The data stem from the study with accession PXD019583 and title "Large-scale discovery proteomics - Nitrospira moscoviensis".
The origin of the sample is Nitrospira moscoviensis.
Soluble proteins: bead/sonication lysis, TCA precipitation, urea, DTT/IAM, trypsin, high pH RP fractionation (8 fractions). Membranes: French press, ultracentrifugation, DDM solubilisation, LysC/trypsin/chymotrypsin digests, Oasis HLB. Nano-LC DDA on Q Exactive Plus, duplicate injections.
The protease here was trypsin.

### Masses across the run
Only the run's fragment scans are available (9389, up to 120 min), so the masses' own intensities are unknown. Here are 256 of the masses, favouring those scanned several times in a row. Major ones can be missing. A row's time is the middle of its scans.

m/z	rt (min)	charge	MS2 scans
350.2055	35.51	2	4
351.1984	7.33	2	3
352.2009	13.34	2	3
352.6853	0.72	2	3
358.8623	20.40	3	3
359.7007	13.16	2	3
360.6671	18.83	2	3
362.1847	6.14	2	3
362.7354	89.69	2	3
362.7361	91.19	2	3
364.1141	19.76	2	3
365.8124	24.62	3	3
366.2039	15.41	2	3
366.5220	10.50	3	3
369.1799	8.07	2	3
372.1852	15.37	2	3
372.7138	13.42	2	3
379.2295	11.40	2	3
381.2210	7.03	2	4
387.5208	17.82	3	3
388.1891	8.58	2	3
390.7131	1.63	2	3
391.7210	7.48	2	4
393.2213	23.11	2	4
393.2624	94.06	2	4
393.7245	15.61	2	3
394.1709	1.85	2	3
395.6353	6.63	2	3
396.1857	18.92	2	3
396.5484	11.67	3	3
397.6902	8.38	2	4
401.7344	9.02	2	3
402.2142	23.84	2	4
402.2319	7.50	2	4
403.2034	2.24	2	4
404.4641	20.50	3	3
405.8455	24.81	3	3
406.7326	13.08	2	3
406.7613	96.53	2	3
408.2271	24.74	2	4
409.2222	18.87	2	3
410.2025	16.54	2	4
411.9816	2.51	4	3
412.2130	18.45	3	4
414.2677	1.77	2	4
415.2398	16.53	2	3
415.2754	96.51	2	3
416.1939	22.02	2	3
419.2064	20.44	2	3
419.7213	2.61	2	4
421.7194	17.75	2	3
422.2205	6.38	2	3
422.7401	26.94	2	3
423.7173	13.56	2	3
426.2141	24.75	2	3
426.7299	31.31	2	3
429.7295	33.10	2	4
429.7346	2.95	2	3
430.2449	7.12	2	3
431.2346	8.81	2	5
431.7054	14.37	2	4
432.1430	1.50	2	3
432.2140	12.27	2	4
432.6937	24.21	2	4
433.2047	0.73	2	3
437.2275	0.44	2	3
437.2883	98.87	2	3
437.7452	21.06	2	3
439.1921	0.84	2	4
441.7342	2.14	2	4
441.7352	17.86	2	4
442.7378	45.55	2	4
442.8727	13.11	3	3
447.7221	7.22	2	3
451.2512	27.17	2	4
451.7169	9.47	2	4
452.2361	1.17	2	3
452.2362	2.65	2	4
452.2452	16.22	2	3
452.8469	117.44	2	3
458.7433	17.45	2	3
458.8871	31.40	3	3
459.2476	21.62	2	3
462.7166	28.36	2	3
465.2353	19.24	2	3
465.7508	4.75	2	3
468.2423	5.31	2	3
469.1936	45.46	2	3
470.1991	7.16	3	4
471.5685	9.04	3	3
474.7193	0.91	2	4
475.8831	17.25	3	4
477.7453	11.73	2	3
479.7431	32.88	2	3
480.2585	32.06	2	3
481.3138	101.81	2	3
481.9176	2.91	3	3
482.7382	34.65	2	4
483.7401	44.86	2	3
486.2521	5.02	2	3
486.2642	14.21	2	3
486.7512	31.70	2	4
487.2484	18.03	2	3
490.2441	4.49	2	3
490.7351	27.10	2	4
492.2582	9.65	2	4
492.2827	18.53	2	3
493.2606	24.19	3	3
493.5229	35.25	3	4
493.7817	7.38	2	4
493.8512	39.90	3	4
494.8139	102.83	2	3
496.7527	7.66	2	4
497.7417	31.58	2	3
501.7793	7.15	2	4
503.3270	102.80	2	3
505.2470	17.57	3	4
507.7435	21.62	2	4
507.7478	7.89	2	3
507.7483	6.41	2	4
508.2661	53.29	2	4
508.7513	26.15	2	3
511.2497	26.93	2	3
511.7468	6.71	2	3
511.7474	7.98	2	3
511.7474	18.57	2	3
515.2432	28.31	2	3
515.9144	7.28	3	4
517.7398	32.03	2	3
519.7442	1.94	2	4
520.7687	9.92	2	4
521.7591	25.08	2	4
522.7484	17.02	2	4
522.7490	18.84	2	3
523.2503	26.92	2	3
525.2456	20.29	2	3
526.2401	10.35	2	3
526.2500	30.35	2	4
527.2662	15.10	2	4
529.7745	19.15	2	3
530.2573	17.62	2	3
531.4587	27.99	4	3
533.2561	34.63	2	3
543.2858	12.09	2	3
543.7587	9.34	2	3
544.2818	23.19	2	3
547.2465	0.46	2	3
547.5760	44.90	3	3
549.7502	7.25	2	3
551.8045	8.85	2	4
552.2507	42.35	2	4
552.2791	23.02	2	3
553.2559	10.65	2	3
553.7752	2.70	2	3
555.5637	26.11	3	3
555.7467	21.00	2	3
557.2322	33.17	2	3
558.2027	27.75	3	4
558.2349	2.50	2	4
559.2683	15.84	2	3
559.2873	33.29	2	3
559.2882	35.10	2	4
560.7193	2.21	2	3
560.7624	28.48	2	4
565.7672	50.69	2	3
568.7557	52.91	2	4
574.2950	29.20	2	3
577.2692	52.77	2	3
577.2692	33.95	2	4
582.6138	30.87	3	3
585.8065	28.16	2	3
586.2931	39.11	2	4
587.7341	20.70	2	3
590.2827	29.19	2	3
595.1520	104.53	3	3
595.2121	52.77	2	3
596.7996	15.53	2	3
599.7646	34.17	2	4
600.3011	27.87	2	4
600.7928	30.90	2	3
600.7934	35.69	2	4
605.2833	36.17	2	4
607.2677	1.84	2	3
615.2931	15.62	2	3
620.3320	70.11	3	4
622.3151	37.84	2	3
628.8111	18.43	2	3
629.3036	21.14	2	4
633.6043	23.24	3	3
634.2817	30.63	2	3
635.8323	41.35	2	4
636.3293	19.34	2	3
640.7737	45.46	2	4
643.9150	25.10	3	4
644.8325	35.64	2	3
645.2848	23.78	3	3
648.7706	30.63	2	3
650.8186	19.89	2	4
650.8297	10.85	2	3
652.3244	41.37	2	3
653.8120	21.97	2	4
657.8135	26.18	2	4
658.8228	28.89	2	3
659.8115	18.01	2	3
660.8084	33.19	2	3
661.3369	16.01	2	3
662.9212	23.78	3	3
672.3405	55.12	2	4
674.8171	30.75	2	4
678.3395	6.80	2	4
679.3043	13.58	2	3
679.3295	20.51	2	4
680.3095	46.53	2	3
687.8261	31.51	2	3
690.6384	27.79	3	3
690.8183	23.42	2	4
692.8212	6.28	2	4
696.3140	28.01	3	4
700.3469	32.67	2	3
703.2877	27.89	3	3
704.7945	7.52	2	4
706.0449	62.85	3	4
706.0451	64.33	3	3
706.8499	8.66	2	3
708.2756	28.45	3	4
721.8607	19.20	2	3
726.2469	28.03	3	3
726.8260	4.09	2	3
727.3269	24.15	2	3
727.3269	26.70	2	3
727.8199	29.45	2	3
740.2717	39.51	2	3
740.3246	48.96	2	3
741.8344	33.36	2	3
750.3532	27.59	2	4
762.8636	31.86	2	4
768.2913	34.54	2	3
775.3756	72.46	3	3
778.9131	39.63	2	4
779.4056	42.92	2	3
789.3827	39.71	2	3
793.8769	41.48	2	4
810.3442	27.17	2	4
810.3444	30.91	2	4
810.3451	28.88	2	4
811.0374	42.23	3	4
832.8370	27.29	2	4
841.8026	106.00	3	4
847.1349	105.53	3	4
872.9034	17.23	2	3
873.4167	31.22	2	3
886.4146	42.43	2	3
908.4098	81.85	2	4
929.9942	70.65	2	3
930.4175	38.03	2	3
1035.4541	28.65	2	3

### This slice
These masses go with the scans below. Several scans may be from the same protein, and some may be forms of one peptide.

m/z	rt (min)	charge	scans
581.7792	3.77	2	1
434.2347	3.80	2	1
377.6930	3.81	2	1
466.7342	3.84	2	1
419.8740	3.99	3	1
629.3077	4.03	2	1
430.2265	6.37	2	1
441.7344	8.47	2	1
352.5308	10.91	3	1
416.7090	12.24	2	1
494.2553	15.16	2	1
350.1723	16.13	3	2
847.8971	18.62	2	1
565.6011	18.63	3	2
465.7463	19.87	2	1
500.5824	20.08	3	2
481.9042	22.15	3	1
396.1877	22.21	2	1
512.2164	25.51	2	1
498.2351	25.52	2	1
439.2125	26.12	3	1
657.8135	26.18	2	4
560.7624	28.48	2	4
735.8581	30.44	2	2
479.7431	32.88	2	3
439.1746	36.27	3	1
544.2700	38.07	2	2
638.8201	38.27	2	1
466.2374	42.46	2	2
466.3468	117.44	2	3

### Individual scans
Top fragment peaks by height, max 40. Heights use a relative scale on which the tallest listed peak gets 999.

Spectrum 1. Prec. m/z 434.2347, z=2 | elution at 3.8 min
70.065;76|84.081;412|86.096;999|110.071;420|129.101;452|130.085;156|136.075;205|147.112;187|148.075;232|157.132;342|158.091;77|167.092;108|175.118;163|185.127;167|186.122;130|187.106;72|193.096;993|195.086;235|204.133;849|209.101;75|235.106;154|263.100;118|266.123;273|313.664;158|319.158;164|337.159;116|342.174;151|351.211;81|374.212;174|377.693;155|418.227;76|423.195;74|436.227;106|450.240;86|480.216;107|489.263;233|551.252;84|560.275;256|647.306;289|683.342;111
Peptide call: LAGHAVDGK
Assignment confidence: confident
Ion assignments:
70.065;76 unassigned|84.081;412 K-NH3 immonium|86.096;999 L/I immonium|110.071;420 H immonium|129.101;452 y1-H2O|130.085;156 y1-NH3|136.075;205 unassigned|147.112;187 y1|148.075;232 unassigned|157.132;342 a2|158.091;77 unassigned|167.092;108 GH-CO internal|175.118;163 unassigned|185.127;167 b2|186.122;130 y2-H2O|187.106;72 y2-NH3|193.096;993 unassigned|195.086;235 GH internal|204.133;849 y2|209.101;75 HA internal|235.106;154 unassigned|263.100;118 unassigned|266.123;273 AGH internal|313.664;158 y6++|319.158;164 y3|337.159;116 AGHA internal|342.174;151 y7++|351.211;81 unassigned|374.212;174 unassigned|377.693;155 y8++|418.227;76 y4|423.195;74 HAVD internal|436.227;106 unassigned|450.240;86 b5|480.216;107 unassigned|489.263;233 y5|551.252;84 unassigned|560.275;256 unassigned|647.306;289 unassigned|683.342;111 y7

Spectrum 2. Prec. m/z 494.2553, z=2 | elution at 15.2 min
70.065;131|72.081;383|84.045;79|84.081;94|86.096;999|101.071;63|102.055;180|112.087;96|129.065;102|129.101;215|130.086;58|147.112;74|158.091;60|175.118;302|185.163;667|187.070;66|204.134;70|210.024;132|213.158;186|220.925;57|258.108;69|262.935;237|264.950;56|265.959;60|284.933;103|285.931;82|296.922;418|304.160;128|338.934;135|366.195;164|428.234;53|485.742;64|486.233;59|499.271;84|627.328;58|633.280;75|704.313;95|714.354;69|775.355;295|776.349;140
Peptide call: IVAAAEEER
Assignment confidence: confident
Ion assignments:
70.065;131 unassigned|72.081;383 V immonium|84.045;79 E-H2O immonium|84.081;94 unassigned|86.096;999 L/I immonium|101.071;63 unassigned|102.055;180 E immonium|112.087;96 R-NH3 immonium|129.065;102 unassigned|129.101;215 unassigned|130.086;58 unassigned|147.112;74 unassigned|158.091;60 y1-NH3|175.118;302 y1|185.163;667 a2|187.070;66 unassigned|204.134;70 unassigned|210.024;132 unassigned|213.158;186 b2|220.925;57 unassigned|258.108;69 unassigned|262.935;237 unassigned|264.950;56 unassigned|265.959;60 unassigned|284.933;103 unassigned|285.931;82 unassigned|296.922;418 unassigned|304.160;128 y2|338.934;135 unassigned|366.195;164 unassigned|428.234;53 unassigned|485.742;64 precursor-NH3++|486.233;59 unassigned|499.271;84 unassigned|627.328;58 unassigned|633.280;75 y5|704.313;95 y6|714.354;69 unassigned|775.355;295 y7|776.349;140 unassigned

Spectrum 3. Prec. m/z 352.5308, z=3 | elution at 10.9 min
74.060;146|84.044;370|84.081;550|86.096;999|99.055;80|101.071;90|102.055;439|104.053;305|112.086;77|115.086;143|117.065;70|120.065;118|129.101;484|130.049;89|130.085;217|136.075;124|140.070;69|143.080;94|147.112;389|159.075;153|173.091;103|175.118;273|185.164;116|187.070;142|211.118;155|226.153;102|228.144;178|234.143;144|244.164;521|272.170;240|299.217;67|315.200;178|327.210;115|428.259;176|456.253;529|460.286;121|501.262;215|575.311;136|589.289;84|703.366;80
Peptide call: ARVEVGEAPK
Assignment confidence: confident
Ion assignments:
74.060;146 y1++|84.044;370 E-H2O immonium|84.081;550 K-NH3 immonium|86.096;999 unassigned|99.055;80 unassigned|101.071;90 unassigned|102.055;439 E immonium|104.053;305 unassigned|112.086;77 R-NH3 immonium|115.086;143 unassigned|117.065;70 unassigned|120.065;118 unassigned|129.101;484 y1-H2O|130.049;89 unassigned|130.085;217 y1-NH3|136.075;124 unassigned|140.070;69 unassigned|143.080;94 unassigned|147.112;389 y1|159.075;153 unassigned|173.091;103 unassigned|175.118;273 unassigned|185.164;116 unassigned|187.070;142 unassigned|211.118;155 b2-NH3|226.153;102 y2-H2O|228.144;178 b2|234.143;144 unassigned|244.164;521 y2|272.170;240 unassigned|299.217;67 a3|315.200;178 y3|327.210;115 b3|428.259;176 a4|456.253;529 b4|460.286;121 unassigned|501.262;215 y5|575.311;136 unassigned|589.289;84 unassigned|703.366;80 unassigned

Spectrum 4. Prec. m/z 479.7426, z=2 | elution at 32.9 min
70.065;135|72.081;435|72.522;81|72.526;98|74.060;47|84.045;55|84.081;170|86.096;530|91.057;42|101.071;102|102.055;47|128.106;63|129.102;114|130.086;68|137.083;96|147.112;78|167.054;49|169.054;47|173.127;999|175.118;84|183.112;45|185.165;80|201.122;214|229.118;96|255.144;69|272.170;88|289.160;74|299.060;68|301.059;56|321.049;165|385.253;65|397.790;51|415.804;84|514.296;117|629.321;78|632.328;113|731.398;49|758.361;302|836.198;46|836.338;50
Peptide call: TVEDELPR
Assignment confidence: confident
Ion assignments:
70.065;135 P immonium|72.081;435 V immonium|72.522;81 unassigned|72.526;98 unassigned|74.060;47 a1|84.045;55 E-H2O immonium|84.081;170 unassigned|86.096;530 L/I immonium|91.057;42 unassigned|101.071;102 unassigned|102.055;47 E immonium|128.106;63 unassigned|129.102;114 unassigned|130.086;68 unassigned|137.083;96 unassigned|147.112;78 unassigned|167.054;49 unassigned|169.054;47 unassigned|173.127;999 a2|175.118;84 y1|183.112;45 b2-H2O|185.165;80 unassigned|201.122;214 b2|229.118;96 VE internal|255.144;69 y2-NH3|272.170;88 y2|289.160;74 unassigned|299.060;68 unassigned|301.059;56 unassigned|321.049;165 unassigned|385.253;65 y3|397.790;51 unassigned|415.804;84 unassigned|514.296;117 y4|629.321;78 y5|632.328;113 unassigned|731.398;49 unassigned|758.361;302 y6|836.198;46 unassigned|836.338;50 unassigned

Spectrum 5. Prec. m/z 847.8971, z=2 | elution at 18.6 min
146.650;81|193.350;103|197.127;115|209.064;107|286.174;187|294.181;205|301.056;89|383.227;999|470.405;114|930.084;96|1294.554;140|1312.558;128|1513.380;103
Peptide call: KAEADSHEASAGGTPPVA
Assignment confidence: tentative
Ion assignments:
146.650;81 unassigned|193.350;103 unassigned|197.127;115 PV internal|209.064;107 unassigned|286.174;187 y3|294.181;205 PPV internal|301.056;89 unassigned|383.227;999 y4|470.405;114 unassigned|930.084;96 unassigned|1294.554;140 b14-H2O|1312.558;128 b14|1513.380;103 unassigned

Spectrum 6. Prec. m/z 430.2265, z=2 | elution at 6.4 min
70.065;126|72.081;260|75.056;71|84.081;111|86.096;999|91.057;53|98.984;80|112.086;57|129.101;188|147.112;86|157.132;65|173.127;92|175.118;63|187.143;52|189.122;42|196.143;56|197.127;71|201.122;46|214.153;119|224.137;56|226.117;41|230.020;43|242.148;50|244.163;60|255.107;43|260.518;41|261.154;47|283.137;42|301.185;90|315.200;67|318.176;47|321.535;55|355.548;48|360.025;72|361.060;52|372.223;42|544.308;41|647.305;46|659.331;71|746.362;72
Peptide call: LSDATAGPK
Assignment confidence: confident
Ion assignments:
70.065;126 P immonium|72.081;260 unassigned|75.056;71 unassigned|84.081;111 K-NH3 immonium|86.096;999 L/I immonium|91.057;53 unassigned|98.984;80 unassigned|112.086;57 unassigned|129.101;188 y1-H2O|147.112;86 y1|157.132;65 unassigned|173.127;92 a2|175.118;63 unassigned|187.143;52 unassigned|189.122;42 unassigned|196.143;56 unassigned|197.127;71 unassigned|201.122;46 b2|214.153;119 unassigned|224.137;56 unassigned|226.117;41 AGP internal|230.020;43 unassigned|242.148;50 unassigned|244.163;60 y2|255.107;43 unassigned|260.518;41 unassigned|261.154;47 unassigned|283.137;42 unassigned|301.185;90 y3|315.200;67 unassigned|318.176;47 unassigned|321.535;55 unassigned|355.548;48 unassigned|360.025;72 unassigned|361.060;52 unassigned|372.223;42 y4|544.308;41 y6|647.305;46 unassigned|659.331;71 y7|746.362;72 y8

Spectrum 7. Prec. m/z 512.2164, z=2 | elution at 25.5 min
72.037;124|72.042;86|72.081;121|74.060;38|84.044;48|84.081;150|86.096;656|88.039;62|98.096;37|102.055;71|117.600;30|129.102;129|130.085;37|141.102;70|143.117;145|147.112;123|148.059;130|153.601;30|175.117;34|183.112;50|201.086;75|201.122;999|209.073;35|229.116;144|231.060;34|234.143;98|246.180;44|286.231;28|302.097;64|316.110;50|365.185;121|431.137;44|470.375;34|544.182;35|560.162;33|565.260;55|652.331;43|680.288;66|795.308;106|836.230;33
Peptide call: DLDDAEMSK
Assignment confidence: confident
Ion assignments:
72.037;124 unassigned|72.042;86 unassigned|72.081;121 unassigned|74.060;38 unassigned|84.044;48 E-H2O immonium|84.081;150 K-NH3 immonium|86.096;656 L/I immonium|88.039;62 a1|98.096;37 unassigned|102.055;71 E immonium|117.600;30 unassigned|129.102;129 y1-H2O|130.085;37 y1-NH3|141.102;70 unassigned|143.117;145 unassigned|147.112;123 y1|148.059;130 unassigned|153.601;30 unassigned|175.117;34 unassigned|183.112;50 unassigned|201.086;75 AE internal|201.122;999 a2|209.073;35 unassigned|229.116;144 b2|231.060;34 DD internal|234.143;98 y2|246.180;44 unassigned|286.231;28 unassigned|302.097;64 DDA internal|316.110;50 DAE internal|365.185;121 y3|431.137;44 DDAE internal|470.375;34 unassigned|544.182;35 unassigned|560.162;33 unassigned|565.260;55 y5|652.331;43 unassigned|680.288;66 y6|795.308;106 y7|836.230;33 unassigned

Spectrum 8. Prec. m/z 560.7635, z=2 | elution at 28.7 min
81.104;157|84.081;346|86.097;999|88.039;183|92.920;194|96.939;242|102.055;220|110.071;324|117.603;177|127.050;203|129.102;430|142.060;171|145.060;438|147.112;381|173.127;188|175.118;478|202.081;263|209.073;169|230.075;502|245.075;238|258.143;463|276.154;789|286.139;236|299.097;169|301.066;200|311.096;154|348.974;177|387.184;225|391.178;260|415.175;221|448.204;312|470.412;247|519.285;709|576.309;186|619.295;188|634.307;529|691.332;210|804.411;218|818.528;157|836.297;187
Peptide call: not identified

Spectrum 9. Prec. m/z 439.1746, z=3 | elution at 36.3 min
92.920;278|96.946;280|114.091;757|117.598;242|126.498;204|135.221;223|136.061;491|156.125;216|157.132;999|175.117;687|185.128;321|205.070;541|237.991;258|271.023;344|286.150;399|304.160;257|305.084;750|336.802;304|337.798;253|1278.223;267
Peptide call: none found

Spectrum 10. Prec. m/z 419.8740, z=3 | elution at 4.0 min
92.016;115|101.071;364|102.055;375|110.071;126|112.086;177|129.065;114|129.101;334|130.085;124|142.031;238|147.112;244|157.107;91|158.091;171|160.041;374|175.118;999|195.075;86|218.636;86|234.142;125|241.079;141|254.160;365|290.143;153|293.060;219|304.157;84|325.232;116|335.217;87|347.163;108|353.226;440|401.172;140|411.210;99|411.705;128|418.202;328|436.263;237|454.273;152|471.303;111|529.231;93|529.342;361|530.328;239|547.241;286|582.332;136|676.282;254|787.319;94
Peptide call: RPVTQEEQDR
Assignment confidence: confident
Ion assignments:
92.016;115 unassigned|101.071;364 Q immonium|102.055;375 E immonium|110.071;126 unassigned|112.086;177 R-NH3 immonium|129.065;114 unassigned|129.101;334 unassigned|130.085;124 unassigned|142.031;238 unassigned|147.112;244 unassigned|157.107;91 y1-H2O|158.091;171 y1-NH3|160.041;374 unassigned|175.118;999 y1|195.075;86 unassigned|218.636;86 b4-H2O++|234.142;125 unassigned|241.079;141 unassigned|254.160;365 b2|290.143;153 y2|293.060;219 unassigned|304.157;84 unassigned|325.232;116 a3|335.217;87 b3-H2O|347.163;108 unassigned|353.226;440 b3|401.172;140 y3-NH3|411.210;99 unassigned|411.705;128 b7-H2O++|418.202;328 y3|436.263;237 b4-H2O|454.273;152 b4|471.303;111 unassigned|529.231;93 y4-H2O|529.342;361 unassigned|530.328;239 unassigned|547.241;286 y4|582.332;136 b5|676.282;254 y5|787.319;94 y6-NH3

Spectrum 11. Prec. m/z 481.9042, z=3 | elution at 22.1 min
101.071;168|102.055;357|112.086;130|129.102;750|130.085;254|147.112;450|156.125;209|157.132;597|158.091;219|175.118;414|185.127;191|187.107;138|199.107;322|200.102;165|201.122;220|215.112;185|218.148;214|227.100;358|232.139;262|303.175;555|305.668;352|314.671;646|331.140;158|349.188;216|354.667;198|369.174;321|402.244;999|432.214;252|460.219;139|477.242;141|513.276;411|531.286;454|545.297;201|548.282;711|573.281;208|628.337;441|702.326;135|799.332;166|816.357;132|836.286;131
Peptide call: KLN[Deamidated]TDENPEVAGR
Assignment confidence: fairly confident
Ion assignments:
101.071;168 unassigned|102.055;357 E immonium|112.086;130 R-NH3 immonium|129.102;750 unassigned|130.085;254 unassigned|147.112;450 unassigned|156.125;209 unassigned|157.132;597 unassigned|158.091;219 y1-NH3|175.118;414 y1|185.127;191 unassigned|187.107;138 unassigned|199.107;322 PE-CO internal|200.102;165 unassigned|201.122;220 unassigned|215.112;185 y2-NH3|218.148;214 unassigned|227.100;358 PE internal|232.139;262 y2|303.175;555 y3|305.668;352 y6-H2O++|314.671;646 y6++|331.140;158 unassigned|349.188;216 unassigned|354.667;198 unassigned|369.174;321 unassigned|402.244;999 y4|432.214;252 unassigned|460.219;139 unassigned|477.242;141 unassigned|513.276;411 y5-H2O|531.286;454 y5|545.297;201 unassigned|548.282;711 unassigned|573.281;208 b5|628.337;441 y6|702.326;135 b6|799.332;166 b7-NH3|816.357;132 b7|836.286;131 unassigned

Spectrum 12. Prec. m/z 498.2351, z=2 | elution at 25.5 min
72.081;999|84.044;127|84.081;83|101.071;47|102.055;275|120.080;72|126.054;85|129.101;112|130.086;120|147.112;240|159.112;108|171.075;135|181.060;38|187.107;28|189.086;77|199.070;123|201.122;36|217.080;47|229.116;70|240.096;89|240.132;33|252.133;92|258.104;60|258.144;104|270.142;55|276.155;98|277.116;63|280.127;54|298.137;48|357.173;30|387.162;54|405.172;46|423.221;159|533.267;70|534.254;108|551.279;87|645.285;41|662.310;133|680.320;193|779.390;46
Peptide call: ESVEQFEK
Assignment confidence: confident
Ion assignments:
72.081;999 V immonium|84.044;127 E-H2O immonium|84.081;83 K-NH3 immonium|101.071;47 Q immonium|102.055;275 a1|120.080;72 F immonium|126.054;85 unassigned|129.101;112 y1-H2O|130.086;120 y1-NH3|147.112;240 y1|159.112;108 SV-CO internal|171.075;135 unassigned|181.060;38 unassigned|187.107;28 SV internal|189.086;77 a2|199.070;123 b2-H2O|201.122;36 VE-CO internal|217.080;47 b2|229.116;70 VE internal|240.096;89 unassigned|240.132;33 unassigned|252.133;92 unassigned|258.104;60 unassigned|258.144;104 y2-H2O|270.142;55 unassigned|276.155;98 y2|277.116;63 FE internal|280.127;54 unassigned|298.137;48 b3-H2O|357.173;30 VEQ internal|387.162;54 EQF-H2O internal|405.172;46 EQF internal|423.221;159 y3|533.267;70 y4-H2O|534.254;108 y4-NH3|551.279;87 y4|645.285;41 unassigned|662.310;133 y5-H2O|680.320;193 y5|779.390;46 y6

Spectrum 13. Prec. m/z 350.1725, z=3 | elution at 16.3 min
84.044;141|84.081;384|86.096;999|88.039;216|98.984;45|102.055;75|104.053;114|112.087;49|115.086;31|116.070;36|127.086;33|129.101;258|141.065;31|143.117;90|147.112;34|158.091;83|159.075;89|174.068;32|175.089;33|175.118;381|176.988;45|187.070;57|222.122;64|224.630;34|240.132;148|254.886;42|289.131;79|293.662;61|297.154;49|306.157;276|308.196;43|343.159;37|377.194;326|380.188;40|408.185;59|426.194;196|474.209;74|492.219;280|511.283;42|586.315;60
Peptide call: EKEGLDAMR
Assignment confidence: confident
Ion assignments:
84.044;141 E-H2O immonium|84.081;384 K-NH3 immonium|86.096;999 L/I immonium|88.039;216 D immonium|98.984;45 unassigned|102.055;75 a1|104.053;114 M immonium|112.087;49 R-NH3 immonium|115.086;31 unassigned|116.070;36 unassigned|127.086;33 unassigned|129.101;258 unassigned|141.065;31 unassigned|143.117;90 unassigned|147.112;34 unassigned|158.091;83 y1-NH3|159.075;89 EG-CO internal|174.068;32 unassigned|175.089;33 unassigned|175.118;381 y1|176.988;45 unassigned|187.070;57 EG internal|222.122;64 unassigned|224.630;34 unassigned|240.132;148 b2-H2O|254.886;42 unassigned|289.131;79 y2-NH3|293.662;61 unassigned|297.154;49 unassigned|306.157;276 y2|308.196;43 unassigned|343.159;37 unassigned|377.194;326 y3|380.188;40 unassigned|408.185;59 unassigned|426.194;196 b4-H2O|474.209;74 y4-H2O|492.219;280 y4|511.283;42 unassigned|586.315;60 unassigned

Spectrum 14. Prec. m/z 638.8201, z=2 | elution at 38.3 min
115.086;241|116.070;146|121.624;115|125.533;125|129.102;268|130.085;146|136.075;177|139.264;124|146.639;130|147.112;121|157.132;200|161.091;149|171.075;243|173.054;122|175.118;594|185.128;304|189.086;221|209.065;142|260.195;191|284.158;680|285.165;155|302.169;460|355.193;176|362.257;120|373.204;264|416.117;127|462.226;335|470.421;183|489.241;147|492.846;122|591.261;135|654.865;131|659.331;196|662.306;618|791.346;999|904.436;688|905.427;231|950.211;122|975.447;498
Peptide call: STLALEAESAER
Assignment confidence: confident
Ion assignments:
115.086;241 unassigned|116.070;146 unassigned|121.624;115 unassigned|125.533;125 unassigned|129.102;268 unassigned|130.085;146 unassigned|136.075;177 unassigned|139.264;124 unassigned|146.639;130 unassigned|147.112;121 unassigned|157.132;200 LA-CO internal|161.091;149 a2|171.075;243 b2-H2O|173.054;122 unassigned|175.118;594 y1|185.128;304 LA internal|189.086;221 b2|209.065;142 unassigned|260.195;191 unassigned|284.158;680 b3-H2O|285.165;155 unassigned|302.169;460 b3|355.193;176 b4-H2O|362.257;120 unassigned|373.204;264 b4|416.117;127 unassigned|462.226;335 y4|470.421;183 unassigned|489.241;147 unassigned|492.846;122 unassigned|591.261;135 y5|654.865;131 unassigned|659.331;196 unassigned|662.306;618 y6|791.346;999 y7|904.436;688 y8|905.427;231 unassigned|950.211;122 unassigned|975.447;498 unassigned

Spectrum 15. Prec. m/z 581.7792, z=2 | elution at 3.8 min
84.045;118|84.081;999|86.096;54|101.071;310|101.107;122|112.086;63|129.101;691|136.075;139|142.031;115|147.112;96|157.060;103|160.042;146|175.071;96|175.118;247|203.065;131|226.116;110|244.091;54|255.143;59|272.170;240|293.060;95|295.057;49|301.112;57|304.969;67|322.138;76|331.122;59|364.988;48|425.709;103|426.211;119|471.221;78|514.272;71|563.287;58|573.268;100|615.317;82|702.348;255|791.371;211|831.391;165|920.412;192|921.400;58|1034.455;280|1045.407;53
Peptide call: KNEGGNGPAYR
Assignment confidence: confident
Ion assignments:
84.045;118 E-H2O immonium|84.081;999 K-NH3 immonium|86.096;54 unassigned|101.071;310 unassigned|101.107;122 a1|112.086;63 R-NH3 immonium|129.101;691 unassigned|136.075;139 Y immonium|142.031;115 unassigned|147.112;96 unassigned|157.060;103 unassigned|160.042;146 unassigned|175.071;96 unassigned|175.118;247 y1|203.065;131 unassigned|226.116;110 b2-NH3|244.091;54 EGG internal|255.143;59 unassigned|272.170;240 unassigned|293.060;95 unassigned|295.057;49 unassigned|301.112;57 NEG internal|304.969;67 unassigned|322.138;76 unassigned|331.122;59 unassigned|364.988;48 unassigned|425.709;103 unassigned|426.211;119 unassigned|471.221;78 unassigned|514.272;71 unassigned|563.287;58 y5|573.268;100 precursor-NH3++|615.317;82 unassigned|702.348;255 unassigned|791.371;211 y8|831.391;165 unassigned|920.412;192 y9|921.400;58 unassigned|1034.455;280 y10|1045.407;53 unassigned

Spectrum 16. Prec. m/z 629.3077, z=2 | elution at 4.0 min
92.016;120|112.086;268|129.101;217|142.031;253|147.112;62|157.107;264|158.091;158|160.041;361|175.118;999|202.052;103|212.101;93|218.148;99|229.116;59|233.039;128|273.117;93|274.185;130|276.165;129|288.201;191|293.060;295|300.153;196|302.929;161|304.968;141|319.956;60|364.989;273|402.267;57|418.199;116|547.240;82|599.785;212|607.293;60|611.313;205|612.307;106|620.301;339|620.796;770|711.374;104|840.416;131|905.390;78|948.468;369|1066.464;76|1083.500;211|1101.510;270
The same neutral mass as scan 10, at another charge and at about the same time. Recurring here: that scan's y1, y3 and y4.
Peptide call: RPVTQEEQDR
Assignment confidence: confident
Ion assignments:
92.016;120 unassigned|112.086;268 R-NH3 immonium|129.101;217 unassigned|142.031;253 unassigned|147.112;62 unassigned|157.107;264 y1-H2O|158.091;158 y1-NH3|160.041;361 unassigned|175.118;999 y1|202.052;103 unassigned|212.101;93 unassigned|218.148;99 unassigned|229.116;59 unassigned|233.039;128 unassigned|273.117;93 y2-NH3|274.185;130 unassigned|276.165;129 unassigned|288.201;191 unassigned|293.060;295 unassigned|300.153;196 unassigned|302.929;161 unassigned|304.968;141 unassigned|319.956;60 unassigned|364.989;273 unassigned|402.267;57 unassigned|418.199;116 y3|547.240;82 y4|599.785;212 unassigned|607.293;60 unassigned|611.313;205 unassigned|612.307;106 unassigned|620.301;339 precursor-H2O++|620.796;770 precursor-NH3++|711.374;104 b6|840.416;131 b7|905.390;78 y7|948.468;369 unassigned|1066.464;76 b9-NH3|1083.500;211 b9|1101.510;270 y9

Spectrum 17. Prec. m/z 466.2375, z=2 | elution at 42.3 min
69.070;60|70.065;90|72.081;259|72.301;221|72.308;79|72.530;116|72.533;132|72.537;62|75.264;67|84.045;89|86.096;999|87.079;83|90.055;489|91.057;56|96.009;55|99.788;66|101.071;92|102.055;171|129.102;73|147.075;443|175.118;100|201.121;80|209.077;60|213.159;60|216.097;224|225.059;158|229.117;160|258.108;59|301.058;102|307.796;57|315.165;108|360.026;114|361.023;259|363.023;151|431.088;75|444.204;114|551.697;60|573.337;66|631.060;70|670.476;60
Peptide call: TNVEVIEGA
Assignment confidence: confident
Ion assignments:
69.070;60 unassigned|70.065;90 unassigned|72.081;259 V immonium|72.301;221 unassigned|72.308;79 unassigned|72.530;116 unassigned|72.533;132 unassigned|72.537;62 unassigned|75.264;67 unassigned|84.045;89 E-H2O immonium|86.096;999 L/I immonium|87.079;83 unassigned|90.055;489 y1|91.057;56 y1 13C|96.009;55 unassigned|99.788;66 unassigned|101.071;92 unassigned|102.055;171 E immonium|129.102;73 unassigned|147.075;443 y2|175.118;100 unassigned|201.121;80 VE-CO internal|209.077;60 unassigned|213.159;60 VI internal|216.097;224 b2|225.059;158 unassigned|229.117;160 VE internal|258.108;59 y3-H2O|301.058;102 unassigned|307.796;57 unassigned|315.165;108 b3|360.026;114 unassigned|361.023;259 unassigned|363.023;151 unassigned|431.088;75 unassigned|444.204;114 b4|551.697;60 unassigned|573.337;66 unassigned|631.060;70 unassigned|670.476;60 unassigned

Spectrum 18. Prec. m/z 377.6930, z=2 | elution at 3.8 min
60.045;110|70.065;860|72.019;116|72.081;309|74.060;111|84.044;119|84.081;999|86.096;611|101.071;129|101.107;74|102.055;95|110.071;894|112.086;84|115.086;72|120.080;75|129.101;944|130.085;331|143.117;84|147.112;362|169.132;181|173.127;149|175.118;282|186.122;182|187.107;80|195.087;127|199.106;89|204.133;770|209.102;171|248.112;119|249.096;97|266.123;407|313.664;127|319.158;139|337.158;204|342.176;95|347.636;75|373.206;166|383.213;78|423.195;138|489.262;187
Relative to scan 1, this peptide measures about 113.08 Da lighter. The peaks in common include that scan's y1, y2, y3, y5, y6++ and y7++. Shifted by that mass: that scan's b5 to 337.16 (b4 here).
Peptide call: AGHAVDGK
Assignment confidence: confident
Ion assignments:
60.045;110 unassigned|70.065;860 unassigned|72.019;116 unassigned|72.081;309 V immonium|74.060;111 unassigned|84.044;119 unassigned|84.081;999 K-NH3 immonium|86.096;611 unassigned|101.071;129 a2|101.107;74 K immonium|102.055;95 unassigned|110.071;894 H immonium|112.086;84 unassigned|115.086;72 unassigned|120.080;75 unassigned|129.101;944 y1-H2O|130.085;331 y1-NH3|143.117;84 unassigned|147.112;362 y1|169.132;181 unassigned|173.127;149 unassigned|175.118;282 unassigned|186.122;182 y2-H2O|187.107;80 y2-NH3|195.087;127 GH internal|199.106;89 unassigned|204.133;770 y2|209.102;171 HA internal|248.112;119 b3-H2O|249.096;97 unassigned|266.123;407 b3|313.664;127 y6++|319.158;139 y3|337.158;204 b4|342.176;95 y7++|347.636;75 unassigned|373.206;166 unassigned|383.213;78 unassigned|423.195;138 HAVD internal|489.262;187 y5

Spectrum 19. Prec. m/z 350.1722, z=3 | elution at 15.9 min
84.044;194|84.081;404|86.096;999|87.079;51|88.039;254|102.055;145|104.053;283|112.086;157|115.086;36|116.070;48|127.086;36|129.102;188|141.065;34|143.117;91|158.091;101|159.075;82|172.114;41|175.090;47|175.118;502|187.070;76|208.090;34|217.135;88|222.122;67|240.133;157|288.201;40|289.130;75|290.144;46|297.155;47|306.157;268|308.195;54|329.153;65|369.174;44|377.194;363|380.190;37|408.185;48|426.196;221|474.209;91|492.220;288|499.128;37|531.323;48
Same precursor as scan 13 and at about the same time. Recurring here: scan 13's y1, y2, y3 and y4.
Peptide call: EKEGLDAMR
Assignment confidence: confident
Ion assignments:
84.044;194 E-H2O immonium|84.081;404 K-NH3 immonium|86.096;999 L/I immonium|87.079;51 unassigned|88.039;254 D immonium|102.055;145 a1|104.053;283 M immonium|112.086;157 R-NH3 immonium|115.086;36 unassigned|116.070;48 unassigned|127.086;36 unassigned|129.102;188 unassigned|141.065;34 unassigned|143.117;91 unassigned|158.091;101 y1-NH3|159.075;82 EG-CO internal|172.114;41 unassigned|175.090;47 unassigned|175.118;502 y1|187.070;76 EG internal|208.090;34 unassigned|217.135;88 unassigned|222.122;67 unassigned|240.133;157 b2-H2O|288.201;40 unassigned|289.130;75 y2-NH3|290.144;46 unassigned|297.155;47 unassigned|306.157;268 y2|308.195;54 unassigned|329.153;65 unassigned|369.174;44 b3-H2O|377.194;363 y3|380.190;37 unassigned|408.185;48 unassigned|426.196;221 b4-H2O|474.209;91 y4-H2O|492.220;288 y4|499.128;37 unassigned|531.323;48 unassigned

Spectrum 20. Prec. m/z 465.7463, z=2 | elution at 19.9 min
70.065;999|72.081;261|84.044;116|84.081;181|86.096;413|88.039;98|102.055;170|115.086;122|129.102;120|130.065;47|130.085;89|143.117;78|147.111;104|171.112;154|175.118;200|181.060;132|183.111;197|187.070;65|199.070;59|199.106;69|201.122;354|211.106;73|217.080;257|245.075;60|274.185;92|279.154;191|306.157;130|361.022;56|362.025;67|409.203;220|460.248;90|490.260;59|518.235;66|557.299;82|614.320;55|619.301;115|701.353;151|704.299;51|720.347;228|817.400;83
Peptide call: IPTESEVR
Assignment confidence: confident
Ion assignments:
70.065;999 P immonium|72.081;261 V immonium|84.044;116 E-H2O immonium|84.081;181 unassigned|86.096;413 L/I immonium|88.039;98 unassigned|102.055;170 E immonium|115.086;122 unassigned|129.102;120 unassigned|130.065;47 unassigned|130.085;89 unassigned|143.117;78 unassigned|147.111;104 unassigned|171.112;154 PT-CO internal|175.118;200 y1|181.060;132 unassigned|183.111;197 unassigned|187.070;65 unassigned|199.070;59 ES-H2O internal|199.106;69 PT internal|201.122;354 unassigned|211.106;73 unassigned|217.080;257 ES internal|245.075;60 unassigned|274.185;92 y2|279.154;191 unassigned|306.157;130 unassigned|361.022;56 unassigned|362.025;67 unassigned|409.203;220 y7++|460.248;90 unassigned|490.260;59 y4|518.235;66 unassigned|557.299;82 unassigned|614.320;55 unassigned|619.301;115 y5|701.353;151 unassigned|704.299;51 unassigned|720.347;228 y6|817.400;83 y7
Probable second peptide in the scan: EVSGPGLDR, 2+, precursor 465.24. Ions: y4 460.25, y5 557.30, y6 614.32, y7 701.35

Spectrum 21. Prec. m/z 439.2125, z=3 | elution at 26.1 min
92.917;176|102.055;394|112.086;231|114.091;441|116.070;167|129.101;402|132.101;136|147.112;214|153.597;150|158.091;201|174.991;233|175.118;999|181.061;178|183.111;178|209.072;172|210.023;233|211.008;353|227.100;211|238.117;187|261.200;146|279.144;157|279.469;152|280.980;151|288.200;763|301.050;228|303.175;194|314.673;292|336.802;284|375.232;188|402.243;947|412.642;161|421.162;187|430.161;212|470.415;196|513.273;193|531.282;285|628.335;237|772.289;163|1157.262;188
Peptide call: LNTDENPEVAGR as its M+1 isotope
Assignment confidence: fairly confident
Ion assignments:
92.917;176 unassigned|102.055;394 E immonium|112.086;231 R-NH3 immonium|114.091;441 unassigned|116.070;167 unassigned|129.101;402 unassigned|132.101;136 unassigned|147.112;214 unassigned|153.597;150 unassigned|158.091;201 y1-NH3|174.991;233 unassigned|175.118;999 y1|181.061;178 unassigned|183.111;178 unassigned|209.072;172 unassigned|210.023;233 unassigned|211.008;353 unassigned|227.100;211 unassigned|238.117;187 unassigned|261.200;146 unassigned|279.144;157 unassigned|279.469;152 unassigned|280.980;151 unassigned|288.200;763 unassigned|301.050;228 unassigned|303.175;194 y3|314.673;292 y6++|336.802;284 unassigned|375.232;188 unassigned|402.243;947 y4|412.642;161 unassigned|421.162;187 unassigned|430.161;212 unassigned|470.415;196 unassigned|513.273;193 y5-H2O|531.282;285 y5|628.335;237 y6|772.289;163 unassigned|1157.262;188 unassigned

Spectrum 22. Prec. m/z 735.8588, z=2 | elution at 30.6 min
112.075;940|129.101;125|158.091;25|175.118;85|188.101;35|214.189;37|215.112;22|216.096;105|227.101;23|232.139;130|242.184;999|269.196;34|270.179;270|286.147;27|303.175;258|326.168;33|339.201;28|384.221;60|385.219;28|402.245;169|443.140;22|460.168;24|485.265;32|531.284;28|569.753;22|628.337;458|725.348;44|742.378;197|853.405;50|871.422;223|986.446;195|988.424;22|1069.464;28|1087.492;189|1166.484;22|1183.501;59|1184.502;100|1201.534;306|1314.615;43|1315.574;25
Against scan 11, this peptide measures about 27.01 Da heavier. Recurring here: that scan's y1, y2, y3, y4, y5 and y6.
Peptide call: [Formyl]-KLNTDENPEVAGR
Assignment confidence: leaning
Other candidates: K[Formyl]LNTDENPEVAGR (doubtful)
Ion assignments, taking the likeliest candidate:
112.075;940 unassigned|129.101;125 a1|158.091;25 y1-NH3|175.118;85 y1|188.101;35 NT-CO internal|214.189;37 unassigned|215.112;22 y2-NH3|216.096;105 NT internal|227.101;23 PE internal|232.139;130 y2|242.184;999 a2|269.196;34 unassigned|270.179;270 b2|286.147;27 y3-NH3|303.175;258 y3|326.168;33 PEV internal|339.201;28 unassigned|384.221;60 b3|385.219;28 y4-NH3|402.245;169 y4|443.140;22 unassigned|460.168;24 unassigned|485.265;32 b4|531.284;28 y5|569.753;22 unassigned|628.337;458 y6|725.348;44 y7-NH3|742.378;197 y7|853.405;50 y8-H2O|871.422;223 y8|986.446;195 y9|988.424;22 unassigned|1069.464;28 b9|1087.492;189 y10|1166.484;22 unassigned|1183.501;59 unassigned|1184.502;100 y11-NH3|1201.534;306 y11|1314.615;43 y12|1315.574;25 unassigned

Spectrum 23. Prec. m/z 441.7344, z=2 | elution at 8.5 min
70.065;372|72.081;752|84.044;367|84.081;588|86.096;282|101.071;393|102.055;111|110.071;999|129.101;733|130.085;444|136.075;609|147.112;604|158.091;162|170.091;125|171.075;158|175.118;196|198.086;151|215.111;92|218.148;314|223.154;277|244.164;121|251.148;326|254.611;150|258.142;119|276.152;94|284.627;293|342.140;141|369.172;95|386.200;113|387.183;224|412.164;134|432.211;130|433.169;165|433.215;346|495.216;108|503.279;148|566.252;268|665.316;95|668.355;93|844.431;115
Peptide call: HLEDAVAK
Assignment confidence: confident
Ion assignments:
70.065;372 unassigned|72.081;752 V immonium|84.044;367 E-H2O immonium|84.081;588 K-NH3 immonium|86.096;282 L/I immonium|101.071;393 unassigned|102.055;111 E immonium|110.071;999 H immonium|129.101;733 y1-H2O|130.085;444 y1-NH3|136.075;609 unassigned|147.112;604 y1|158.091;162 unassigned|170.091;125 unassigned|171.075;158 unassigned|175.118;196 unassigned|198.086;151 unassigned|215.111;92 unassigned|218.148;314 y2|223.154;277 a2|244.164;121 unassigned|251.148;326 b2|254.611;150 unassigned|258.142;119 unassigned|276.152;94 unassigned|284.627;293 unassigned|342.140;141 unassigned|369.172;95 unassigned|386.200;113 unassigned|387.183;224 unassigned|412.164;134 unassigned|432.211;130 unassigned|433.169;165 unassigned|433.215;346 unassigned|495.216;108 b4|503.279;148 y5|566.252;268 b5|665.316;95 b6|668.355;93 unassigned|844.431;115 unassigned

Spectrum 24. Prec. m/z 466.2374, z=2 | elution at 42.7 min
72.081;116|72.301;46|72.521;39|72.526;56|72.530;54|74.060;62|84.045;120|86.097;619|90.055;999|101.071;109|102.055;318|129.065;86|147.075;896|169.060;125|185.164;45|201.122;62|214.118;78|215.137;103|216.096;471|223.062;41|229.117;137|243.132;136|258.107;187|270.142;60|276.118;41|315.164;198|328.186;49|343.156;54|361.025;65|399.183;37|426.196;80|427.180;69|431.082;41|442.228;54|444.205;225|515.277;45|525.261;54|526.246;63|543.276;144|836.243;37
The same precursor as scan 17 and at about the same time. Shared peaks include scan 17's b2, b3, b4, y1 and y2.
Peptide call: TNVEVIEGA
Assignment confidence: confident
Ion assignments:
72.081;116 V immonium|72.301;46 unassigned|72.521;39 unassigned|72.526;56 unassigned|72.530;54 unassigned|74.060;62 a1|84.045;120 E-H2O immonium|86.097;619 L/I immonium|90.055;999 y1|101.071;109 unassigned|102.055;318 E immonium|129.065;86 y2-H2O|147.075;896 y2|169.060;125 unassigned|185.164;45 unassigned|201.122;62 VE-CO internal|214.118;78 NV internal|215.137;103 IE-CO internal|216.096;471 b2|223.062;41 unassigned|229.117;137 VE internal|243.132;136 IE internal|258.107;187 y3-H2O|270.142;60 unassigned|276.118;41 y3|315.164;198 b3|328.186;49 VEV internal|343.156;54 NVE internal|361.025;65 unassigned|399.183;37 unassigned|426.196;80 b4-H2O|427.180;69 b4-NH3|431.082;41 unassigned|442.228;54 NVEV internal|444.205;225 b4|515.277;45 a5|525.261;54 b5-H2O|526.246;63 b5-NH3|543.276;144 b5|836.243;37 unassigned

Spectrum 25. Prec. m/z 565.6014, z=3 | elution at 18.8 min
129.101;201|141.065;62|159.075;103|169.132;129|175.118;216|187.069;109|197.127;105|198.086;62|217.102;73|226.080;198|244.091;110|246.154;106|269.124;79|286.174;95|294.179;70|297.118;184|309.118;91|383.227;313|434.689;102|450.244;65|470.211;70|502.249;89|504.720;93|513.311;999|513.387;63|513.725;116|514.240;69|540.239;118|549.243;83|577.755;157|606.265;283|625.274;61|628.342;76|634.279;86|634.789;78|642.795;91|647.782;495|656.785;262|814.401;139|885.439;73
Peptide call: KAEADSHEASAGGTPPVA
Assignment confidence: fairly confident
Ion assignments:
129.101;201 unassigned|141.065;62 unassigned|159.075;103 unassigned|169.132;129 unassigned|175.118;216 unassigned|187.069;109 unassigned|197.127;105 unassigned|198.086;62 unassigned|217.102;73 unassigned|226.080;198 unassigned|244.091;110 unassigned|246.154;106 unassigned|269.124;79 unassigned|286.174;95 y3|294.179;70 PPV internal|297.118;184 unassigned|309.118;91 unassigned|383.227;313 y4|434.689;102 b8++|450.244;65 unassigned|470.211;70 b9++|502.249;89 unassigned|504.720;93 b10-H2O++|513.311;999 unassigned|513.387;63 unassigned|513.725;116 b10++|514.240;69 unassigned|540.239;118 b11-H2O++|549.243;83 b11++|577.755;157 b12++|606.265;283 b13++|625.274;61 unassigned|628.342;76 unassigned|634.279;86 unassigned|634.789;78 unassigned|642.795;91 unassigned|647.782;495 b14-H2O++|656.785;262 b14++|814.401;139 unassigned|885.439;73 unassigned

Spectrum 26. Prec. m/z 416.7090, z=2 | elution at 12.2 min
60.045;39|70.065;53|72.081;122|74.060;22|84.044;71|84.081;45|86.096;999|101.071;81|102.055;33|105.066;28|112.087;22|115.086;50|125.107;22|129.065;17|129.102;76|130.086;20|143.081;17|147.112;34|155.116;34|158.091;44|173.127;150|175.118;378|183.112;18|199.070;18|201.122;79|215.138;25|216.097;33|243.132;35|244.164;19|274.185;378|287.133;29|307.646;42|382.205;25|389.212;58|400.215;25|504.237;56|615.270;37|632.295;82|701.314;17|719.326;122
Peptide call: LSQDDVR
Assignment confidence: confident
Ion assignments:
60.045;39 S immonium|70.065;53 unassigned|72.081;122 V immonium|74.060;22 unassigned|84.044;71 Q-NH3 immonium|84.081;45 unassigned|86.096;999 L/I immonium|101.071;81 Q immonium|102.055;33 unassigned|105.066;28 unassigned|112.087;22 R-NH3 immonium|115.086;50 unassigned|125.107;22 unassigned|129.065;17 unassigned|129.102;76 unassigned|130.086;20 unassigned|143.081;17 unassigned|147.112;34 unassigned|155.116;34 unassigned|158.091;44 y1-NH3|173.127;150 a2|175.118;378 y1|183.112;18 b2-H2O|199.070;18 unassigned|201.122;79 b2|215.138;25 unassigned|216.097;33 SQ internal|243.132;35 unassigned|244.164;19 unassigned|274.185;378 y2|287.133;29 unassigned|307.646;42 y5-H2O++|382.205;25 unassigned|389.212;58 y3|400.215;25 unassigned|504.237;56 y4|615.270;37 y5-NH3|632.295;82 y5|701.314;17 y6-H2O|719.326;122 y6

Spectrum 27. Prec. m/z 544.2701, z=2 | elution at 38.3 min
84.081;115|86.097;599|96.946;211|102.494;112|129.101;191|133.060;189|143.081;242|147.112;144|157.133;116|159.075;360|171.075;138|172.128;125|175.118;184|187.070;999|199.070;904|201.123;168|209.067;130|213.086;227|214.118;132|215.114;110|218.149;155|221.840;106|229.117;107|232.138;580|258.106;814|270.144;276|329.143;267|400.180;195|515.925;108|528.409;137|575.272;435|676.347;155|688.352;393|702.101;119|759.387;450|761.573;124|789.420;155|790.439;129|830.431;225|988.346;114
Peptide call: DAAAALVEDGR
Assignment confidence: confident
Ion assignments:
84.081;115 unassigned|86.097;599 L/I immonium|96.946;211 unassigned|102.494;112 unassigned|129.101;191 unassigned|133.060;189 unassigned|143.081;242 AA internal|147.112;144 unassigned|157.133;116 unassigned|159.075;360 a2|171.075;138 unassigned|172.128;125 unassigned|175.118;184 y1|187.070;999 b2|199.070;904 unassigned|201.123;168 VE-CO internal|209.067;130 unassigned|213.086;227 unassigned|214.118;132 AAA internal|215.114;110 y2-NH3|218.149;155 unassigned|221.840;106 unassigned|229.117;107 VE internal|232.138;580 y2|258.106;814 b3|270.144;276 unassigned|329.143;267 b4|400.180;195 b5|515.925;108 unassigned|528.409;137 unassigned|575.272;435 y5|676.347;155 unassigned|688.352;393 y6|702.101;119 unassigned|759.387;450 y7|761.573;124 unassigned|789.420;155 unassigned|790.439;129 unassigned|830.431;225 y8|988.346;114 unassigned

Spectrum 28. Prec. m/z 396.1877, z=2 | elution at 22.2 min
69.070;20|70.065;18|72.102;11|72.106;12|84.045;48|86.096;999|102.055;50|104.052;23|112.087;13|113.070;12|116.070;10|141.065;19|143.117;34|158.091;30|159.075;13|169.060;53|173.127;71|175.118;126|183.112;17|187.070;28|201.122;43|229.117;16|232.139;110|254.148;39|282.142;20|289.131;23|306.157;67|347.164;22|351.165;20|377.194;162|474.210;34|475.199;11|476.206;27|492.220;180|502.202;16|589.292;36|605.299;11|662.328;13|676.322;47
Against scan 19, this peptide measures about 257.13 Da lighter. Shared peaks include scan 19's y1, y2, y3 and y4.
Peptide call: EGLDAMR
Assignment confidence: confident
Ion assignments:
69.070;20 unassigned|70.065;18 unassigned|72.102;11 unassigned|72.106;12 unassigned|84.045;48 E-H2O immonium|86.096;999 L/I immonium|102.055;50 a1|104.052;23 M immonium|112.087;13 R-NH3 immonium|113.070;12 unassigned|116.070;10 unassigned|141.065;19 unassigned|143.117;34 unassigned|158.091;30 y1-NH3|159.075;13 a2|169.060;53 b2-H2O|173.127;71 unassigned|175.118;126 y1|183.112;17 unassigned|187.070;28 b2|201.122;43 unassigned|229.117;16 LD internal|232.139;110 unassigned|254.148;39 unassigned|282.142;20 b3-H2O|289.131;23 y2-NH3|306.157;67 y2|347.164;22 unassigned|351.165;20 unassigned|377.194;162 y3|474.210;34 y4-H2O|475.199;11 unassigned|476.206;27 unassigned|492.220;180 y4|502.202;16 unassigned|589.292;36 unassigned|605.299;11 y5|662.328;13 y6|676.322;47 unassigned
Probable second peptide in the scan: ISLEDGR, 2+, precursor 395.21. Ions: b2 201.12, y2 232.14, y3 347.16, y4 476.21, y5 589.29, y6 676.32

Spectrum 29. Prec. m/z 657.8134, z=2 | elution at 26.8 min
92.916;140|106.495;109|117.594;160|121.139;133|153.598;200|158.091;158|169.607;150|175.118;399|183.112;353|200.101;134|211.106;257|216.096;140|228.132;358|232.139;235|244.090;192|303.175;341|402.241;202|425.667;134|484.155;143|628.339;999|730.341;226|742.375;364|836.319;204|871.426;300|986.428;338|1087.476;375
Against scan 11, the neutral mass is about 129.08 Da lighter. The peaks in common include scan 11's y1, y2, y3, y4 and y6.
Peptide call: LNTDENPEVAGR
Assignment confidence: confident
Ion assignments:
92.916;140 unassigned|106.495;109 unassigned|117.594;160 unassigned|121.139;133 unassigned|153.598;200 unassigned|158.091;158 y1-NH3|169.607;150 unassigned|175.118;399 y1|183.112;353 unassigned|200.101;134 unassigned|211.106;257 b2-NH3|216.096;140 NT internal|228.132;358 b2|232.139;235 y2|244.090;192 EN internal|303.175;341 y3|402.241;202 y4|425.667;134 unassigned|484.155;143 unassigned|628.339;999 y6|730.341;226 unassigned|742.375;364 y7|836.319;204 unassigned|871.426;300 y8|986.428;338 y9|1087.476;375 y10

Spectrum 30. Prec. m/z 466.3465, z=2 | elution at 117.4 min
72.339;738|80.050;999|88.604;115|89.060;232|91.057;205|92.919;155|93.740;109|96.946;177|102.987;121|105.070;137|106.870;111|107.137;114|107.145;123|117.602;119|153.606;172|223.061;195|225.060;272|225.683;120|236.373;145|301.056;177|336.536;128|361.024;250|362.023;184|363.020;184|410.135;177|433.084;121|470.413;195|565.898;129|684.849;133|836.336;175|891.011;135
Peptide call: none found

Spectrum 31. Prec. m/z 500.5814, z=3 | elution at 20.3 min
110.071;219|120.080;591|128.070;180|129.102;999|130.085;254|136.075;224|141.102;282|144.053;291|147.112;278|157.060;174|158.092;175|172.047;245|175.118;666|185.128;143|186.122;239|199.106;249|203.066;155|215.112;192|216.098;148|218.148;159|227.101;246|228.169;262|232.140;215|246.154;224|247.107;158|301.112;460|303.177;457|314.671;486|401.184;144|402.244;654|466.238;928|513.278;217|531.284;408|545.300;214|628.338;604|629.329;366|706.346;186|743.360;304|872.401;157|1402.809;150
Relative to scan 11, this peptide measures about 56.03 Da heavier. Recurring here: that scan's y1, y2, y3, y4, y5, y6 and y6++. Shifted by that mass: that scan's b7 to 872.40.
Peptide call: [Carbamidomethyl]-KLNTDENPEVAGR
Assignment confidence: tentative
Other candidates: K[Carbamidomethyl]LNTDENPEVAGR (doubtful); KLNTD[Carbamidomethyl]ENPEVAGR (doubtful)
Ion assignments, taking the likeliest candidate:
110.071;219 unassigned|120.080;591 unassigned|128.070;180 unassigned|129.102;999 unassigned|130.085;254 unassigned|136.075;224 unassigned|141.102;282 b2-H2O++|144.053;291 unassigned|147.112;278 unassigned|157.060;174 unassigned|158.092;175 y1-NH3|172.047;245 unassigned|175.118;666 y1|185.128;143 unassigned|186.122;239 b1|199.106;249 PE-CO internal|203.066;155 unassigned|215.112;192 y2-NH3|216.098;148 NT internal|218.148;159 unassigned|227.101;246 PE internal|228.169;262 unassigned|232.140;215 y2|246.154;224 unassigned|247.107;158 unassigned|301.112;460 unassigned|303.177;457 y3|314.671;486 y6++|401.184;144 y11+++|402.244;654 y4|466.238;928 unassigned|513.278;217 y5-H2O|531.284;408 y5|545.300;214 unassigned|628.338;604 y6|629.329;366 b5|706.346;186 unassigned|743.360;304 unassigned|872.401;157 b7|1402.809;150 unassigned

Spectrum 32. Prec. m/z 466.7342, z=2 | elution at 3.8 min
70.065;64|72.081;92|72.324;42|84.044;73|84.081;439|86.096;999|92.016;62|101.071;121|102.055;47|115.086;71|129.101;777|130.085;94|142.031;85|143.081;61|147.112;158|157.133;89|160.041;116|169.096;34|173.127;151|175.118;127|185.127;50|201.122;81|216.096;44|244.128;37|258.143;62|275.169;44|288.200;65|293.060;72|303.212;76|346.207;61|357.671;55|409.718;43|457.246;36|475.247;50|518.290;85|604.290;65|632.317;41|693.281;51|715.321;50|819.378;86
Peptide call: LSQEEAQK
Assignment confidence: confident
Ion assignments:
70.065;64 unassigned|72.081;92 unassigned|72.324;42 unassigned|84.044;73 E-H2O immonium|84.081;439 K-NH3 immonium|86.096;999 L/I immonium|92.016;62 unassigned|101.071;121 Q immonium|102.055;47 E immonium|115.086;71 unassigned|129.101;777 y1-H2O|130.085;94 y1-NH3|142.031;85 unassigned|143.081;61 unassigned|147.112;158 y1|157.133;89 unassigned|160.041;116 unassigned|169.096;34 unassigned|173.127;151 a2|175.118;127 unassigned|185.127;50 unassigned|201.122;81 b2|216.096;44 SQ internal|244.128;37 unassigned|258.143;62 y2-NH3|275.169;44 y2|288.200;65 unassigned|293.060;72 unassigned|303.212;76 unassigned|346.207;61 y3|357.671;55 y6-H2O++|409.718;43 unassigned|457.246;36 unassigned|475.247;50 y4|518.290;85 unassigned|604.290;65 y5|632.317;41 unassigned|693.281;51 unassigned|715.321;50 y6-NH3|819.378;86 y7

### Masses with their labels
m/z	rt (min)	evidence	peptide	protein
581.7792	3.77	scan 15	KNEGGNGPAYR	Uncharacterized protein (A0A0K2GIG8)
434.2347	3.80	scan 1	LAGHAVDGK	GatB/YqeY domain-containing protein (A0A0K2G9A9)
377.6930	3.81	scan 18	AGHAVDGK	GatB/YqeY domain-containing protein (A0A0K2G9A9)
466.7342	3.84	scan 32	LSQEEAQK	Uncharacterized protein (A0A0K2GIG8)
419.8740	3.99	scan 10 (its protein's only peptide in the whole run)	RPVTQEEQDR	Uncharacterized protein (A0A0K2G9R6) (rests on one peptide)
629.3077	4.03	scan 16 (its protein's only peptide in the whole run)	RPVTQEEQDR	Uncharacterized protein (A0A0K2G9R6) (rests on one peptide)
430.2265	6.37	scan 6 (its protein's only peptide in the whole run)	LSDATAGPK	exbD (rests on one peptide)
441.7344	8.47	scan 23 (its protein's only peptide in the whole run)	HLEDAVAK	Uncharacterized protein (A0A0K2GH79) (rests on one peptide)
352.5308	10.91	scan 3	ARVEVGEAPK	Uncharacterized protein (A0A0K2GG25)
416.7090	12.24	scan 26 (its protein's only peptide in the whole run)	LSQDDVR	Lipoprotein SmpA/OmlA domain-containing protein (A0A0K2GJP1) (rests on one peptide)
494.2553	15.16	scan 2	IVAAAEEER	Carbamoyltransferase (A0A0K2GGI8)
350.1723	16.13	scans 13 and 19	EKEGLDAMR	aclB
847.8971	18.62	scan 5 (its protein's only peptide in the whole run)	KAEADSHEASAGGTPPVA (uncertain)	Uncharacterized protein (A0A0K2GGF6), if the peptide is right (rests on one peptide)
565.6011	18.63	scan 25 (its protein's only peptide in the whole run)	KAEADSHEASAGGTPPVA	Uncharacterized protein (A0A0K2GGF6) (rests on one peptide)
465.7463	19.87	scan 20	IPTESEVR	KOW domain-containing protein (A0A0K2GFR2)
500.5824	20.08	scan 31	[Carbamidomethyl]-KLNTDENPEVAGR (uncertain)	trxA, if the peptide is right
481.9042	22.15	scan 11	KLN[Deamidated]TDENPEVAGR	trxA
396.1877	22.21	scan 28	EGLDAMR	aclB
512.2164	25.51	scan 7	DLDDAEMSK	GatB/YqeY domain-containing protein (A0A0K2G9A9)
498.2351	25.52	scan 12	ESVEQFEK	GatB/YqeY domain-containing protein (A0A0K2G9A9)
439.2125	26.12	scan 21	LNTDENPEVAGR as its M+1 isotope	trxA
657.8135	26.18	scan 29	LNTDENPEVAGR	trxA
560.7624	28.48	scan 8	unlabelled	-
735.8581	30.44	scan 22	[Formyl]-KLNTDENPEVAGR (site uncertain)	trxA
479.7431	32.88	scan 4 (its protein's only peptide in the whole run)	TVEDELPR	Sigma54 dependent transcriptional regulator (A0A0K2GIZ2) (rests on one peptide)
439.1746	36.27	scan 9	unlabelled	-
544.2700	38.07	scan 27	DAAAALVEDGR	Carbamoyltransferase (A0A0K2GGI8)
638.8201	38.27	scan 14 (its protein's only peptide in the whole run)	STLALEAESAER	Putative Radical SAM protein (A0A0K2G7C2) (rests on one peptide)
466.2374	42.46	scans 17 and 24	TNVEVIEGA	KOW domain-containing protein (A0A0K2GFR2)
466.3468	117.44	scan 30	unlabelled	-

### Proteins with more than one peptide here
- Scans 1, 7, 12 and 18: 4 peptides of GatB/YqeY domain-containing protein (NITMOv2_1125, A0A0K2G9A9). These scans cover residues 43-51, 62-69 and 129-137 of its 149 residues.
- Scans 2 and 27: 2 peptides of Carbamoyltransferase (NITMOv2_3683, A0A0K2GGI8). These scans cover residues 11-30 of its 575 residues.
- Scans 11, 21, 22 and 29: 2 peptides of Thioredoxin (trxA, A0A0K2GBA9). These scans cover residues 75-87 of its 132 residues. Scan 31 may belong here too.
- Scans 13, 19 and 28: 2 peptides of ATP-citrate lyase, beta subunit (aclB, A0A0K2G827). These scans cover residues 362-370 of its 398 residues.
- Scans 15 and 32: 2 peptides of Uncharacterized protein (NITMOv2_4282, A0A0K2GIG8). These scans cover residues 45-52 and 180-190 of its 230 residues.
- Scans 17, 20 and 24: 2 peptides of KOW domain-containing protein (NITMOv2_3301, A0A0K2GFR2). These scans cover residues 343-350 and 367-375 of its 375 residues.